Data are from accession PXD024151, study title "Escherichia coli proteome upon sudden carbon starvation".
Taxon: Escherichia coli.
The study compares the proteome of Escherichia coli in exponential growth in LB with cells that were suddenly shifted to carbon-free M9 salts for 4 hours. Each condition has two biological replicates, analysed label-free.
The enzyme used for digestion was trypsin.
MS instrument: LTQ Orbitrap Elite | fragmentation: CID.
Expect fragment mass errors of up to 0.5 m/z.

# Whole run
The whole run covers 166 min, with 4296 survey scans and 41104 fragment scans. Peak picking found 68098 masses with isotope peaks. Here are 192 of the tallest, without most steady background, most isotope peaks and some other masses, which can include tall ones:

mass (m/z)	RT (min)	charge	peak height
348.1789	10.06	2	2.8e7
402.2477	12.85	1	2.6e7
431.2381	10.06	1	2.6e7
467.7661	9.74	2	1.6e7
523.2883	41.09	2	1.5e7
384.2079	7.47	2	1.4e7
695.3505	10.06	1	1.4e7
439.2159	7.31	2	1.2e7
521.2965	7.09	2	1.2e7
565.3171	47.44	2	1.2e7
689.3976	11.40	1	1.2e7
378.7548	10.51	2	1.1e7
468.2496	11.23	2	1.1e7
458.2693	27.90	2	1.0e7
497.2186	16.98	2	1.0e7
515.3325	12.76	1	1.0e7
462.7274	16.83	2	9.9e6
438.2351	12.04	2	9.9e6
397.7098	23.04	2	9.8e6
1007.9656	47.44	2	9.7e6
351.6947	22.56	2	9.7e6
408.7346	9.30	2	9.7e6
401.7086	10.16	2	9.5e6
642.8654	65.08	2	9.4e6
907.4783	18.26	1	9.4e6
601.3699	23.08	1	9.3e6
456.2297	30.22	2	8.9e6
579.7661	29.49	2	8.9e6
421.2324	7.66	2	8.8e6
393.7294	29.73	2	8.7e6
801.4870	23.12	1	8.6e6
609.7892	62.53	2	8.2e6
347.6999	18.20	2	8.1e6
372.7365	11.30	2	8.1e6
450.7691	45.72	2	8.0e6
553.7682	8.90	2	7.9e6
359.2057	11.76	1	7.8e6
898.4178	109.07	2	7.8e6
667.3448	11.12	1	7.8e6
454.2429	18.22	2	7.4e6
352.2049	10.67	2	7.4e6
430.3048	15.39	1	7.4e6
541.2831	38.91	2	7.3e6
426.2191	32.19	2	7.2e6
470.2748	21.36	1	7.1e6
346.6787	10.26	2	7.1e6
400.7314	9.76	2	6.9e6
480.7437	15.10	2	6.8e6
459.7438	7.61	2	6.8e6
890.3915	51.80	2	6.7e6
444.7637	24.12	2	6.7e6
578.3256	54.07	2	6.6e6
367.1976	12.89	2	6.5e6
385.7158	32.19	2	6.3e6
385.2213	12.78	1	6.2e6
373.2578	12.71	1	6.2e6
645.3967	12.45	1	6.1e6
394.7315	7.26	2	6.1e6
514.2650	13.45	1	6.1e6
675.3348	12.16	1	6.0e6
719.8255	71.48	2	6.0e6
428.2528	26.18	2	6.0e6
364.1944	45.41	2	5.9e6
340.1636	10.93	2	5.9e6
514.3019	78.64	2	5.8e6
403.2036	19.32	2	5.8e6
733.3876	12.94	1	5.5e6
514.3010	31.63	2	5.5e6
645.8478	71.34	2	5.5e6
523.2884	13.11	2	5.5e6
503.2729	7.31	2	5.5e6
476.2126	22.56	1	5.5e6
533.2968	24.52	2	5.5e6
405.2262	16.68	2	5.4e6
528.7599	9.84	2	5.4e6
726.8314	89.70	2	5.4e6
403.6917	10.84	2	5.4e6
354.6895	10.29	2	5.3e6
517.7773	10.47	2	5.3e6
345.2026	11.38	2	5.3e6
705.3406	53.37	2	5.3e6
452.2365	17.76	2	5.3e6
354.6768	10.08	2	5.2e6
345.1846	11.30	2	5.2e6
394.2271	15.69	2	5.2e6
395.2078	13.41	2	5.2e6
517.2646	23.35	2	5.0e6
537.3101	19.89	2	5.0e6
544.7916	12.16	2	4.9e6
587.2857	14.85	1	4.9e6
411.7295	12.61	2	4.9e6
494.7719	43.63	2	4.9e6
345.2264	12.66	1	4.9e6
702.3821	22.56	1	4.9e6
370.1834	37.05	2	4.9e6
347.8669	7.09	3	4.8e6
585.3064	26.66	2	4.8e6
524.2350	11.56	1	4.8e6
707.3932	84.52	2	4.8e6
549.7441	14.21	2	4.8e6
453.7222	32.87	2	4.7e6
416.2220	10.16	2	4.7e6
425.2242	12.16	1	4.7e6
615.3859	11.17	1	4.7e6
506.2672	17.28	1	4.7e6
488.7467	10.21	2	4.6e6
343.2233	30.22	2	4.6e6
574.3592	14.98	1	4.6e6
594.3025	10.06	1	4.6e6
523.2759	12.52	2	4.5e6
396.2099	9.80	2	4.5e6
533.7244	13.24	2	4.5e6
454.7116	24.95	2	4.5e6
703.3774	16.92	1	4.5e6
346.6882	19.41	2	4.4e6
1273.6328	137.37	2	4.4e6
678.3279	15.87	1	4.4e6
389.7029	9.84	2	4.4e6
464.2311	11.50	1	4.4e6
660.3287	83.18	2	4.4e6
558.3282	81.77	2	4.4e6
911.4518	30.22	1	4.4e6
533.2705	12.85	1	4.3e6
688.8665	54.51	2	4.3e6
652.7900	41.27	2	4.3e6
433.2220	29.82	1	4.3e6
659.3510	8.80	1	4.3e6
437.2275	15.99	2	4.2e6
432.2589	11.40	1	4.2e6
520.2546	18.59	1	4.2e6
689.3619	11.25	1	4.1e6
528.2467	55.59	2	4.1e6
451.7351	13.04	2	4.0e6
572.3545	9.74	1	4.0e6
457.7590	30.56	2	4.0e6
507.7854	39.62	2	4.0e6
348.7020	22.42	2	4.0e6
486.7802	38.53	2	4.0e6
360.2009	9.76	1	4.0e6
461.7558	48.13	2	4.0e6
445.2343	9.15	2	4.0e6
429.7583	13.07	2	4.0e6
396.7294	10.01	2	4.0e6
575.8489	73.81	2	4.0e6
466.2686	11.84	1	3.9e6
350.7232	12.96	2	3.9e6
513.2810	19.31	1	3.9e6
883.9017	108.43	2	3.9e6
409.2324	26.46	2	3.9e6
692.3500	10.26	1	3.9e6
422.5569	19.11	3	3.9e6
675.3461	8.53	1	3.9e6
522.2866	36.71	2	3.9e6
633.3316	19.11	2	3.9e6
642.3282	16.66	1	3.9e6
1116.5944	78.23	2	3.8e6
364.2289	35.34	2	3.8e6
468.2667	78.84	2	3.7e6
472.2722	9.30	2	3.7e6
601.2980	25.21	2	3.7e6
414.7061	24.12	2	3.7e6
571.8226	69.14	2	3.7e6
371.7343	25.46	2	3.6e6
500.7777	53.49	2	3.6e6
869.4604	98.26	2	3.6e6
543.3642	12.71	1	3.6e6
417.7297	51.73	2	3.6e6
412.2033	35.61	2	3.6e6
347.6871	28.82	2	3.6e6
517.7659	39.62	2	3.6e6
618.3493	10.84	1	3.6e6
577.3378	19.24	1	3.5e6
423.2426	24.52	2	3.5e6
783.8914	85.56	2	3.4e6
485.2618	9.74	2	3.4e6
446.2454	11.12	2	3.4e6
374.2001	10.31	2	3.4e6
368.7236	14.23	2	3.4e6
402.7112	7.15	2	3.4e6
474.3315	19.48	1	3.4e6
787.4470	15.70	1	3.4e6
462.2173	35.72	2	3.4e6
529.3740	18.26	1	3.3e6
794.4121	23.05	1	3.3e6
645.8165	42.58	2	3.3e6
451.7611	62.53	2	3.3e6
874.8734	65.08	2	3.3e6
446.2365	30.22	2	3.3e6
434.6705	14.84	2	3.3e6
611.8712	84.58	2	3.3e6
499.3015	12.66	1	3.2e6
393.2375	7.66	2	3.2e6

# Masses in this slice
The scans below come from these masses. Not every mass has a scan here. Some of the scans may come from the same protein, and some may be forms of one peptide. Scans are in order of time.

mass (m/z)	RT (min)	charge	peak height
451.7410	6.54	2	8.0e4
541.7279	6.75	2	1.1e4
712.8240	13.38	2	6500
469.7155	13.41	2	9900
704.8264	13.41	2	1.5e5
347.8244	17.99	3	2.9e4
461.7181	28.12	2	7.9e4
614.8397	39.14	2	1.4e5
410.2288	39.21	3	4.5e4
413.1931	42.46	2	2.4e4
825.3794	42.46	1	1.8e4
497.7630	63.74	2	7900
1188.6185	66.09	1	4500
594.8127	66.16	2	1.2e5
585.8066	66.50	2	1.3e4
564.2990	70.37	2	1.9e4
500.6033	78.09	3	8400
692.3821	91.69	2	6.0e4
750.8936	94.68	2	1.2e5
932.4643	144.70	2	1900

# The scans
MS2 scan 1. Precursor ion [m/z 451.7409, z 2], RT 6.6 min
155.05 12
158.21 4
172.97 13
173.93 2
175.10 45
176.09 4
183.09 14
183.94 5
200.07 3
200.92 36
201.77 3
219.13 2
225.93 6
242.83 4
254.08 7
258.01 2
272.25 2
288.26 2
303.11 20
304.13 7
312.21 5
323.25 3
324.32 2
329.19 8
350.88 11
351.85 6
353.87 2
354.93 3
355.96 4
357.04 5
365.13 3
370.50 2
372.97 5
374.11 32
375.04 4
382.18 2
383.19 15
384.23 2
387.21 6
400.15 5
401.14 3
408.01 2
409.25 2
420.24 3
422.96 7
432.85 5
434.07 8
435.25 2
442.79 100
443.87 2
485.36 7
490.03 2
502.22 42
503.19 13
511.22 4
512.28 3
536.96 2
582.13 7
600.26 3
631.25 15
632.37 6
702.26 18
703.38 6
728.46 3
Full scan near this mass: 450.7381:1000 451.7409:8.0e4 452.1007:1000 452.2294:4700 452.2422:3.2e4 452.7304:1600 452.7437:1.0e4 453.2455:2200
Top hit: EAAEQAKR
Match confidence: 0.99
Peak assignments:
- a2+, 172.97
- y1+, 175.10
- b2-H2O+, 183.09
- b2+, 200.92
- b3-H2O+, 254.08
- y2+, 303.11
- y3+, 374.11
- y3+ iso1, 375.04
- b4-H2O+, 383.19
- b4-H2O+ iso1, 384.23
- precursor-H2O++, 442.79
- y4+, 502.22
- y4+ iso1, 503.19
- b6-H2O+, 582.13
- b6+, 600.26
- y5+, 631.25
- y5+ iso1, 632.37
- y6+, 702.26
- y6+ iso1, 703.38

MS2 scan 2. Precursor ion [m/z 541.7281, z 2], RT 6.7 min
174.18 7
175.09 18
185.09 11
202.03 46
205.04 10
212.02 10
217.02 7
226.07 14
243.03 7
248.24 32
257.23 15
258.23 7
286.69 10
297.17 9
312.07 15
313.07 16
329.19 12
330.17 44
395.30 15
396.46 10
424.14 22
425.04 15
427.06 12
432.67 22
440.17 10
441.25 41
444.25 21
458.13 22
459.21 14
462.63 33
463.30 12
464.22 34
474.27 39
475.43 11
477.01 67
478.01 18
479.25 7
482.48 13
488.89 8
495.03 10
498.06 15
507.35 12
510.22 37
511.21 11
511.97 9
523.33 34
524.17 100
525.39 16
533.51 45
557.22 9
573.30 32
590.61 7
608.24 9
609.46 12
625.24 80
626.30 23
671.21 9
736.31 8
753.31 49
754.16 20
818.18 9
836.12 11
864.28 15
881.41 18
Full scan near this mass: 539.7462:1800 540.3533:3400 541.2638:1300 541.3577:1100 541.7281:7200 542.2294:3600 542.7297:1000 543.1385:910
Top hit: SNQQDDM[Oxidation]TK
Match confidence: 0.99
Peak assignments:
- a2+, 174.18
- b2-NH3+, 185.09
- b2+, 202.03
- y2+, 248.24
- b3-H2O+, 312.07
- b3-NH3+ or y5++, 313.07
- b3+, 330.17
- y3+, 395.30
- b4-H2O+, 440.17
- y7++, 441.25
- b4+, 458.13
- y4+, 510.22
- y4+ iso1, 511.21
- b5+, 573.30
- y5-NH3+, 608.24
- y5+, 625.24
- y5+ iso1, 626.30
- b6-NH3+, 671.21
- y6-NH3+, 736.31
- y6+, 753.31
- y6+ iso1, 754.16
- y7+, 881.41

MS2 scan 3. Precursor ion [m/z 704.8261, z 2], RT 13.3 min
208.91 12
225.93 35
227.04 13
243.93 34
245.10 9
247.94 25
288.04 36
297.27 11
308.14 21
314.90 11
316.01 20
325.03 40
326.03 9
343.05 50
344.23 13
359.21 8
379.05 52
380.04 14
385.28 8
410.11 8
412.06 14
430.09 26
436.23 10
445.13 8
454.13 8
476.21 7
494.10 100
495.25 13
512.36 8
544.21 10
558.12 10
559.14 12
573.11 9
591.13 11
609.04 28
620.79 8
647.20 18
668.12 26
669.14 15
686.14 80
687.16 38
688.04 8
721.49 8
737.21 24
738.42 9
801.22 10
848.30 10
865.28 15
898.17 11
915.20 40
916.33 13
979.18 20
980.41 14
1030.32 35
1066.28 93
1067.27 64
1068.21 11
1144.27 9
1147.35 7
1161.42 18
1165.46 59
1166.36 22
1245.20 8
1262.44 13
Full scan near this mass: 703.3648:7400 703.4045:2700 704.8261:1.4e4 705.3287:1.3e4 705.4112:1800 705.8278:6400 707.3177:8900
Top hit: DKVSNQQDDMTK
Match confidence: 0.99
Peak assignments:
- b2-H2O+, 225.93
- b2+, 243.93
- y2+, 247.94
- b3-H2O+, 325.03
- b3+, 343.05
- y3+, 379.05
- y3+ iso1, 380.04
- b4-H2O+, 412.06
- b4+, 430.09
- y4-H2O+, 476.21
- y4+, 494.10
- y4+ iso1, 495.25
- b5+, 544.21
- y5-H2O+, 591.13
- y5+, 609.04
- y11++, 647.20
- y6+, 737.21
- y7+, 865.28
- b8-NH3+, 898.17
- b8+, 915.20
- b8+ iso1, 916.33
- y8+, 979.18
- b9+, 1030.32
- y9+, 1066.28
- y9+ iso1, 1067.27
- b10-NH3+, 1144.27
- y10-H2O+, 1147.35
- b10+, 1161.42
- y10+, 1165.46
- y10+ iso1, 1166.36
- b11+, 1262.44

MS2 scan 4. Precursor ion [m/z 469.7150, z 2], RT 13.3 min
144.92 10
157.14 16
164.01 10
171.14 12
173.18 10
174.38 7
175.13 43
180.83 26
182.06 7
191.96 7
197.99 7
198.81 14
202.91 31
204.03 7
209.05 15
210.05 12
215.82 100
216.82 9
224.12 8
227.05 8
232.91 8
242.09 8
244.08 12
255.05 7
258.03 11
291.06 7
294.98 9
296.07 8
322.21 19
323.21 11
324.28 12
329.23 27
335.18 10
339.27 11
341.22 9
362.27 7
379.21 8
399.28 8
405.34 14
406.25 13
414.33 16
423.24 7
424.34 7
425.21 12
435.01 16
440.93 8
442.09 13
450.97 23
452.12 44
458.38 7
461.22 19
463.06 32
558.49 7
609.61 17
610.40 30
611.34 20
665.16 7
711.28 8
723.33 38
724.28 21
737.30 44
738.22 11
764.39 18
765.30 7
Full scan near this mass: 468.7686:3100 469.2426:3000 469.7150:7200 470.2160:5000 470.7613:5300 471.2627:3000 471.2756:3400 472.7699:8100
Top hit: SQLM[Oxidation]GAC[Carbamidomethyl]R
Match confidence: 0.99
Peak assignments:
- y1-H2O+, 157.14
- y1+, 175.13
- b3+, 329.23
- y2+, 335.18
- y6++, 362.27
- y3+, 406.25
- b4-H2O+, 458.38
- y4+, 463.06
- y5+, 610.40
- y6+, 723.33
- y6+ iso1, 724.28
- b7+, 764.39
- b7+ iso1, 765.30

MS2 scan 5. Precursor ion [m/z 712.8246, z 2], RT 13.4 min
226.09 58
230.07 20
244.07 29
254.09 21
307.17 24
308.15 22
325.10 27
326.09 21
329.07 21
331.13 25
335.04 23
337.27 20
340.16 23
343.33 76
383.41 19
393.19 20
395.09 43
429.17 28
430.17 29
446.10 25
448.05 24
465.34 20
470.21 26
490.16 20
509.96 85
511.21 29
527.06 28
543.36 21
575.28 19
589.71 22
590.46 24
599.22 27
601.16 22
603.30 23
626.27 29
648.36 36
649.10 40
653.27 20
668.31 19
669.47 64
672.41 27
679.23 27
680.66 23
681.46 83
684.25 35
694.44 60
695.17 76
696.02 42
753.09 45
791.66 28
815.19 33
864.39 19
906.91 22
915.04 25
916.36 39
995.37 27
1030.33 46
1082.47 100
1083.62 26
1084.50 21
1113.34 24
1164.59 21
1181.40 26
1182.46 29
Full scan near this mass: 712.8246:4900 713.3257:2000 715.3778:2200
Relative to scan 3, the neutral mass is about 16.00 Da heavier. Shared peaks include scan 3's b2+, b3+, b4+ and b9+. Moved by the same mass: scan 3's y3+ to 395.09, y4+ to 509.96, y6+ to 753.09, y8+ to 995.37, y9+ to 1082.47.
Top hit: DKVSNQQDDM[Oxidation]TK
Match confidence: 0.99
Peak assignments:
- b2-H2O+, 226.09
- y2-H2O+, 230.07
- b2+, 244.07
- b3-H2O+, 325.10
- b3+, 343.33
- y3+, 395.09
- b4+, 430.17
- y4+, 509.96
- b5-NH3+, 527.06
- b6+, 672.41
- y6+, 753.09
- y8+, 995.37
- b9+, 1030.33
- y9+, 1082.47
- y9+ iso1, 1083.62
- y10+, 1181.40

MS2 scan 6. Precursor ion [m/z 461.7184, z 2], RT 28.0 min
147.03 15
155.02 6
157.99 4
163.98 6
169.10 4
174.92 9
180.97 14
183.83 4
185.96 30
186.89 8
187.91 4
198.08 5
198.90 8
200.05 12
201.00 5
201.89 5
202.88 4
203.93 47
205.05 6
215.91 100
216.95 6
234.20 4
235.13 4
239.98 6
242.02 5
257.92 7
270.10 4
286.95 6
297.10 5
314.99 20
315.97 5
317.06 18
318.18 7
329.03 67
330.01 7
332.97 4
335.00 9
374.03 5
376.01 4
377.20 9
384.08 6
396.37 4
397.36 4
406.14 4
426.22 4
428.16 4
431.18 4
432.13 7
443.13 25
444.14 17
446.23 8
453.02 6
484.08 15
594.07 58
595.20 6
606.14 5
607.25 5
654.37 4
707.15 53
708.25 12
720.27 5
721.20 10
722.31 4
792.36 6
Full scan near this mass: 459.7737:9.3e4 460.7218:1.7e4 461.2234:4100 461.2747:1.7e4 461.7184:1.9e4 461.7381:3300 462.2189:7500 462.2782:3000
Relative to scan 4, the neutral mass is about 15.99 Da lighter. The peaks in common include that scan's b3+, y1+, y2+ and y3+. Moved by the same mass: scan 4's y5+ to 594.07, y6+ to 707.15.
Top hit: SQLMGAC[Carbamidomethyl]R
Match confidence: 0.99
Peak assignments:
- y1-NH3+, 157.99
- y1+, 174.92
- b2-NH3+, 198.90
- b2+, 215.91
- y2-H2O+, 317.06
- b3+, 329.03
- y2+, 335.00
- y3+, 406.14
- b4-NH3+, 443.13
- y5+, 594.07
- y5+ iso1, 595.20
- y6+, 707.15
- y6+ iso1, 708.25

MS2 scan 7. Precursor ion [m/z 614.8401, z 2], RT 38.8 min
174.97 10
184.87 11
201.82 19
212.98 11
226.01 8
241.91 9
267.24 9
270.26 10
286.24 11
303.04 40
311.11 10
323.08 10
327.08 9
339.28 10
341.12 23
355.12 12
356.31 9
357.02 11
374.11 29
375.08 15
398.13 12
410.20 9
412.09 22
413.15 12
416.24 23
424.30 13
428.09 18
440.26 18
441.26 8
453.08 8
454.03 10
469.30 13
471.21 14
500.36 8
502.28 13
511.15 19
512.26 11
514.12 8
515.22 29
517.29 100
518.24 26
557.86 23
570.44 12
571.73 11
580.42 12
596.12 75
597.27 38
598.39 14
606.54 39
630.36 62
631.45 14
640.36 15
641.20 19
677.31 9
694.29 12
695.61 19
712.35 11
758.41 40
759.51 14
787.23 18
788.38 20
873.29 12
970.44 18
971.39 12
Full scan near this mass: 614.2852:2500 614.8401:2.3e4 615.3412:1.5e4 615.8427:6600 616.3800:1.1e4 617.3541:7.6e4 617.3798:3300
Top hit: NSGPDKLTLQR
Match confidence: 0.99
Peak assignments:
- y1+, 174.97
- y2+, 303.04
- y3+, 416.24
- b5-H2O+, 453.08
- b5+, 471.21
- y4+, 517.29
- y4+ iso1, 518.24
- y10++, 557.86
- y5+, 630.36
- y5+ iso1, 631.45
- b7-H2O+, 694.29
- b7+, 712.35
- y6+, 758.41
- y6+ iso1, 759.51
- y8+, 970.44
- y8+ iso1, 971.39

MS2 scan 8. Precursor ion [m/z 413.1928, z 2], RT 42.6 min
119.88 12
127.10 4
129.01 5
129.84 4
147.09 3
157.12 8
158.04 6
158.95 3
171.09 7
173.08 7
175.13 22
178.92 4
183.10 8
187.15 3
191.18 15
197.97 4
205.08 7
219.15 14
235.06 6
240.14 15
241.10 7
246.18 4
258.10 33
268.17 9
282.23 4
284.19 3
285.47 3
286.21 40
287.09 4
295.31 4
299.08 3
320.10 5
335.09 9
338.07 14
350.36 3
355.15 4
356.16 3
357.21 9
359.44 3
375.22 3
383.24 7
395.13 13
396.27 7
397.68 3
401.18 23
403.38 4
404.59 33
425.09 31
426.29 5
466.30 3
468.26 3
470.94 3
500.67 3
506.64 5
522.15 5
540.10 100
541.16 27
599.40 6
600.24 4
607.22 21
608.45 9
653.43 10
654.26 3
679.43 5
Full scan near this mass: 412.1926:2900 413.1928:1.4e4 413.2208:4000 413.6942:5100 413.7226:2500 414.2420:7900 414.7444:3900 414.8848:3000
Top hit: DGLDSYR
Match confidence: 0.99
Peak assignments:
- y1-H2O+, 157.12
- b2+, 173.08
- y1+, 175.13
- a3+, 258.10
- b3-H2O+, 268.17
- b3+, 286.21
- y2+, 338.07
- b4-H2O+, 383.24
- b4+, 401.18
- precursor-H2O++, 404.59
- y3+, 425.09
- y3+ iso1, 426.29
- y4+, 540.10
- y4+ iso1, 541.16
- y5+, 653.43
- y5+ iso1, 654.26

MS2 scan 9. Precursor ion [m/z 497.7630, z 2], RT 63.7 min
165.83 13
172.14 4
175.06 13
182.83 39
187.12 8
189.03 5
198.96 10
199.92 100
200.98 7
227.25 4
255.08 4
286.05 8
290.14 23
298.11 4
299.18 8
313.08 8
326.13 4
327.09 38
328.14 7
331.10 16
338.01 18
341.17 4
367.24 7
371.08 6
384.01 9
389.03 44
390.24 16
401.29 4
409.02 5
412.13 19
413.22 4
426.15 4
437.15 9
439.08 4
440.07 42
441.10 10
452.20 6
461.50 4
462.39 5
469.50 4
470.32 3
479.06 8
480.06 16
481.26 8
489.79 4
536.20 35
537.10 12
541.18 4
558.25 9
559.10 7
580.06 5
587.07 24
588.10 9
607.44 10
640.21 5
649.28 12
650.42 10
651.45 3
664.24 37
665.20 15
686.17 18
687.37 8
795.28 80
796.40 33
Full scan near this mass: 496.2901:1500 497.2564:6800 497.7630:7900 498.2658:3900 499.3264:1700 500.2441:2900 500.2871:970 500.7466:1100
Top hit: AQMGGLVYR
Match confidence: 0.99
Peak assignments:
- y1+, 175.06
- b2-NH3+, 182.83
- b2+, 199.92
- b3-H2O+, 313.08
- b3+, 331.10
- y2+, 338.01
- b4-NH3+, 371.08
- y3+, 437.15
- b6-NH3+, 541.18
- b6+, 558.25
- y5+, 607.44
- b7-NH3+, 640.21
- y6+, 664.24
- y6+ iso1, 665.20
- y7+, 795.28
- y7+ iso1, 796.40

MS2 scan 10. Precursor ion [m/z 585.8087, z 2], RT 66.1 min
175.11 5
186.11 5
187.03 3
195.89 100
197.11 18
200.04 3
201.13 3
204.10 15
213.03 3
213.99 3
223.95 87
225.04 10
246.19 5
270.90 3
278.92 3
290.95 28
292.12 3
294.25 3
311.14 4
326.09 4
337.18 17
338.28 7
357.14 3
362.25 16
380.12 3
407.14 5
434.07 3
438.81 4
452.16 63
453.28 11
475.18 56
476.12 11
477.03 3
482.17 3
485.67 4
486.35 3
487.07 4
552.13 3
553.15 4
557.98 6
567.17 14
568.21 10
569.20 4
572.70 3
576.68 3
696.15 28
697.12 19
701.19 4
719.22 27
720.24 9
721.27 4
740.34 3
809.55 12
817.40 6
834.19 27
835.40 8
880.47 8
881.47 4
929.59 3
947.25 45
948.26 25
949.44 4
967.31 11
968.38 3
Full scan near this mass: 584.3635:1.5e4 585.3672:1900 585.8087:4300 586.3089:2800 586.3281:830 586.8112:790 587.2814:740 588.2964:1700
Top hit: no confident match

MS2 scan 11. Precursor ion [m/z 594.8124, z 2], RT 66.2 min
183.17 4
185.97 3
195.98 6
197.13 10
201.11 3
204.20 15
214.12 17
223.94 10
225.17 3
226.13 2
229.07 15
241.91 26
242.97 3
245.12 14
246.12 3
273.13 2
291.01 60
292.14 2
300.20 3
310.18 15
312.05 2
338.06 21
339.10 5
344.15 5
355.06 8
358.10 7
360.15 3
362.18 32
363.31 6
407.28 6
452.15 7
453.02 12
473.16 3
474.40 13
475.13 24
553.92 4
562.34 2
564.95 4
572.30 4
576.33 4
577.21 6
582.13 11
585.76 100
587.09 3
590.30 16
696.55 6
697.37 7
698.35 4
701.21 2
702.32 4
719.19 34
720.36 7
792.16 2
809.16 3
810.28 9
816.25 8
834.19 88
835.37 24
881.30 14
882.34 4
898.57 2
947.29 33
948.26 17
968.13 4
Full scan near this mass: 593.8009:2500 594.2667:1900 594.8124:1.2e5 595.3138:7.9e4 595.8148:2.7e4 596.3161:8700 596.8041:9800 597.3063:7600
Top hit: QIIDEDLASGK
Match confidence: 0.99
Peak assignments:
- y2-H2O+, 185.97
- a2+, 214.12
- b2-H2O+, 223.94
- y5-H2O++, 229.07
- b2+, 241.91
- y3+, 291.01
- b3-NH3+, 338.06
- b3+, 355.06
- y7++, 360.15
- y4+, 362.18
- y4+ iso1, 363.31
- b4-H2O+, 452.15
- b4-NH3+, 453.02
- y9++, 474.40
- y5+, 475.13
- b5-NH3+, 582.13
- precursor-H2O++, 585.76
- y6+, 590.30
- y7-H2O+, 701.21
- y7+, 719.19
- y7+ iso1, 720.36
- b7-H2O+, 809.16
- b7-NH3+, 810.28
- y8-H2O+, 816.25
- y8+, 834.19
- y8+ iso1, 835.37
- b8-NH3+, 881.30
- b8-NH3+ iso1, 882.34
- y9+, 947.29
- y9+ iso1, 948.26

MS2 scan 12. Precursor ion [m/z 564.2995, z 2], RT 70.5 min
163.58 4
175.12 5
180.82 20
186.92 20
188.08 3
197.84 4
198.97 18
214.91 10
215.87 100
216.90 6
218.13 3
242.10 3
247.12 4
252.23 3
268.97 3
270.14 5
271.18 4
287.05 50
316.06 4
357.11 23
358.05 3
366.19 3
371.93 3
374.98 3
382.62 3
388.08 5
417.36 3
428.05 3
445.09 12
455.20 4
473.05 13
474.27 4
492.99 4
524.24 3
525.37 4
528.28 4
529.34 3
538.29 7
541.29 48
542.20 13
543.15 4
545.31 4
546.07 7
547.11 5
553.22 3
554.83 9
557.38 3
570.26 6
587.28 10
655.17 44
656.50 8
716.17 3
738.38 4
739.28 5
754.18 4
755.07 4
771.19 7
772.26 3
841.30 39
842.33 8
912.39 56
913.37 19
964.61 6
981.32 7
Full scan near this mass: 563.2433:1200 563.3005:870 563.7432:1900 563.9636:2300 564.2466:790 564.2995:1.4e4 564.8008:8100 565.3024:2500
Top hit: SQAWNPSPLK
Match confidence: 0.99
Peak assignments:
- b2-NH3+, 198.97
- b2+, 215.87
- y2-H2O+, 242.10
- b3-H2O+, 268.97
- b3+, 287.05
- y3+, 357.11
- y3+ iso1, 358.05
- a4+, 445.09
- b4+, 473.05
- y5-NH3+, 524.24
- y5+, 541.29
- y5+ iso1, 542.20
- b5+, 587.28
- y6+, 655.17
- b7-NH3+, 754.18
- b7+, 771.19
- b7+ iso1, 772.26
- y7+, 841.30
- y7+ iso1, 842.33
- y8+, 912.39
- y8+ iso1, 913.37
- b9+, 981.32

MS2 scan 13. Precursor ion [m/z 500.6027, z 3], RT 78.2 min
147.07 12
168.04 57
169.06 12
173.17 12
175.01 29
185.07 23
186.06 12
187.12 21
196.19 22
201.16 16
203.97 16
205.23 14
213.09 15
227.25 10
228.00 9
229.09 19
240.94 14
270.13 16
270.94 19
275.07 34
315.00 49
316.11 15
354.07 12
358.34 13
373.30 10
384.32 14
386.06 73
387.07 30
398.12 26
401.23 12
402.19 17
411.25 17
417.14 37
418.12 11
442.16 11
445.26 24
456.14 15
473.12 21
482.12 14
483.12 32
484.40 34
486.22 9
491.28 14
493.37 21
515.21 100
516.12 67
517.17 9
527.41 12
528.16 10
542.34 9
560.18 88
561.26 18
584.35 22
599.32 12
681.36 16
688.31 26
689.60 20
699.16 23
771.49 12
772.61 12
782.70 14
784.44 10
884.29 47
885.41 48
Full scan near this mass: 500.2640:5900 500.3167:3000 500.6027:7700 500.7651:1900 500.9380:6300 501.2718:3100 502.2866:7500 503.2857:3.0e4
Top hit: QGFAE[Dehydrated]PSLKDAVAGK
Match confidence: 0.55
Alternatives: QGFAEPS[Dehydrated]LKDAVAGK, probability 0.35
These differ only in where the modification sits.
Peak assignments, assuming the first:
- y1+, 147.07
- b2-H2O+, 168.04
- y2+, 203.97
- y3+, 275.07
- b3-H2O+, 315.00
- b4-H2O+, 386.06
- y8++, 401.23
- y5+, 445.26
- y10++, 493.37
- b5+, 515.21
- b10++, 528.16
- y6+, 560.18
- y6+ iso1, 561.26
- y12++, 584.35
- y7+, 688.31
- b7+, 699.16

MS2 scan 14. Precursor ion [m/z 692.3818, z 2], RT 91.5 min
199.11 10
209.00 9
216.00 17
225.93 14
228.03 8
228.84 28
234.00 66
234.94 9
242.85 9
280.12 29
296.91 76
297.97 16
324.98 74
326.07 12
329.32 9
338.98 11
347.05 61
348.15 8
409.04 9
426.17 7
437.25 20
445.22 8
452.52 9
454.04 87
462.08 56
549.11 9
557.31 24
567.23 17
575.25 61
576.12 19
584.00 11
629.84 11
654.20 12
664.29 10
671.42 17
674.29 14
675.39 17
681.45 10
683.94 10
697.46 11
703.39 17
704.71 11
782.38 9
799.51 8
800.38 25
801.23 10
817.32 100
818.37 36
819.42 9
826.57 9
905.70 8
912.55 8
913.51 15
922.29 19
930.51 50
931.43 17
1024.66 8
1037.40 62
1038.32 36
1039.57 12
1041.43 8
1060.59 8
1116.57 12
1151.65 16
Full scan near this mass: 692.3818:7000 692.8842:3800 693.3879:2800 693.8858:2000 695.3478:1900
Top hit: [Gln->pyro-Glu]-QNVELNKLDLSK
Match confidence: 0.99
Peak assignments:
- b2-NH3+, 209.00
- y2-H2O+, 216.00
- b2+, 225.93
- y2+, 234.00
- a3+, 296.91
- b3+, 324.98
- y3+, 347.05
- a4+, 426.17
- y4-NH3+, 445.22
- b4+, 454.04
- y4+, 462.08
- b5-H2O+, 549.11
- b5+, 567.23
- y5+, 575.25
- y5+ iso1, 576.12
- y6+, 703.39
- y7+, 817.32
- y7+ iso1, 818.37
- y8-H2O+, 912.55
- b8+, 922.29
- y8+, 930.51
- y8+ iso1, 931.43
- b9+, 1037.40
- b9+ iso1, 1038.32
- y9-H2O+, 1041.43

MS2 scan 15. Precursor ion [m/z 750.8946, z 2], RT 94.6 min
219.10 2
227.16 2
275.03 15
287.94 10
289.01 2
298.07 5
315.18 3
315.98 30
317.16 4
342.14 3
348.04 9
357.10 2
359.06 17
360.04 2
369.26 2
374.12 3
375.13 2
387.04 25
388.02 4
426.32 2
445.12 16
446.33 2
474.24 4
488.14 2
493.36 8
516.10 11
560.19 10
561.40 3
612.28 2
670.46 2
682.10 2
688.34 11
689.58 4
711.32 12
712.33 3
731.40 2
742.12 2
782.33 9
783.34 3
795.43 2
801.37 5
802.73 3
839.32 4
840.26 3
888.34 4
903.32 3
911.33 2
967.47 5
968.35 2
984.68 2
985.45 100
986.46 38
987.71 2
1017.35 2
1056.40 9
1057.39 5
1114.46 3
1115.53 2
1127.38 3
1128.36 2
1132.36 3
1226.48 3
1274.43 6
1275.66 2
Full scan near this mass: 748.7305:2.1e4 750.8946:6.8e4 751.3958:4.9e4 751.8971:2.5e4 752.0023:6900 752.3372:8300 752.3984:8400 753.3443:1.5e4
Top hit: [Gln->pyro-Glu]-QGFAEPSLKDAVAGK
Match confidence: 0.99
Peak assignments:
- y3+, 275.03
- a3+, 287.94
- b3-H2O+, 298.07
- b3+, 315.98
- y4-NH3+, 357.10
- a4+, 359.06
- y4+, 374.12
- b4+, 387.04
- b4+ iso1, 388.02
- y5+, 445.12
- a5+, 488.14
- y10++, 493.36
- b5+, 516.10
- y6+, 560.19
- y7+, 688.34
- y8+, 801.37
- y9+, 888.34
- y10-H2O+, 967.47
- y10+, 985.45
- y10+ iso1, 986.46
- b10+, 1056.40
- b10+ iso1, 1057.39
- y11+, 1114.46
- y11+ iso1, 1115.53
- b11+, 1127.38
- b11+ iso1, 1128.36
- b12+, 1226.48

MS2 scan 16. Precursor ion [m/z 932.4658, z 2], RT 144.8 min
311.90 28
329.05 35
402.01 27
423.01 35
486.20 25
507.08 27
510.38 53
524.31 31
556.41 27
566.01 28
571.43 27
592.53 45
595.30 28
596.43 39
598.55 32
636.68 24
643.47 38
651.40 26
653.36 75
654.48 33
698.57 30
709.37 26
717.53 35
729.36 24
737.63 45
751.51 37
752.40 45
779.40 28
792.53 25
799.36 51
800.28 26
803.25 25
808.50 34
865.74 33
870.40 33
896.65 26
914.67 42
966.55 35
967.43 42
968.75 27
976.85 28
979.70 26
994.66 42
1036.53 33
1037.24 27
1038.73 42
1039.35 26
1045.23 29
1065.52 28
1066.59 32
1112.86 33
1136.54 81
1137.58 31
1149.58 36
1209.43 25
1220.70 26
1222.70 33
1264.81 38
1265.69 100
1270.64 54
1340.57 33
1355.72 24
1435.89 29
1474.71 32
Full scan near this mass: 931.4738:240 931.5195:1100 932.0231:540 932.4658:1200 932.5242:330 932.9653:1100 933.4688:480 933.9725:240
Top hit: [Gln->pyro-Glu]-QMPALAGFAEQNISFTR
Match confidence: 0.99
Peak assignments:
- y4+, 510.38
- b5+, 524.31
- b6+, 595.30
- y6+, 737.63
- b8+, 799.36
- b8+ iso1, 800.28
- y7+, 865.74
- b9+, 870.40
- y8+, 994.66
- y9+, 1065.52
- y12+, 1340.57
- y13-H2O+, 1435.89

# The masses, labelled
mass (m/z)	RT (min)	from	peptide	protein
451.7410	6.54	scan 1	EAAEQAKR	infB
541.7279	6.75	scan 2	SNQQDDM[Oxidation]TK	infB
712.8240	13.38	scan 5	DKVSNQQDDM[Oxidation]TK	infB
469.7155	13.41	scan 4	SQLM[Oxidation]GAC[Carbamidomethyl]R	rlmI
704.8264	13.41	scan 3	DKVSNQQDDMTK	infB
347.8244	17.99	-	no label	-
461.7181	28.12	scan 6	SQLMGAC[Carbamidomethyl]R	rlmI
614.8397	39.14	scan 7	NSGPDKLTLQR	infB
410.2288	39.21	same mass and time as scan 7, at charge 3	NSGPDKLTLQR	infB
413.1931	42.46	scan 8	DGLDSYR	rlmI
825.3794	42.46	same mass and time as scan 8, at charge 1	DGLDSYR	rlmI
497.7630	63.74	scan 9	AQMGGLVYR	hrpA
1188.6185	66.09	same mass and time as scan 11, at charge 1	QIIDEDLASGK	glnS
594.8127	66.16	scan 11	QIIDEDLASGK	glnS
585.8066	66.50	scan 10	no label	-
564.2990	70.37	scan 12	SQAWNPSPLK	sapA
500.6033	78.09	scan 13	QGFAE[Dehydrated]PSLKDAVAGK (site uncertain)	glnS
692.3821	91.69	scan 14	[Gln->pyro-Glu]-QNVELNKLDLSK	rlmI
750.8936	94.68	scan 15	[Gln->pyro-Glu]-QGFAEPSLKDAVAGK	glnS
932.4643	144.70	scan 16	[Gln->pyro-Glu]-QMPALAGFAEQNISFTR	yejM

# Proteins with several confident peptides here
- Scans 1, 2, 3, 5 and 7: 4 peptides of Translation initiation factor IF-2 (infB, P0A706). These scans cover residues 53-63, 135-142 and 156-167 of its 890 residues.
- Scans 4, 6, 8 and 14: 3 peptides of Ribosomal RNA large subunit methyltransferase I (rlmI, P75876). These scans cover residues 97-103, 261-272 and 309-316 of its 396 residues.
- Scans 11, 13 and 15: 2 peptides of Glutamine--tRNA ligase (glnS, Q8X9H8). These scans cover residues 14-24 and 501-515 of its 554 residues.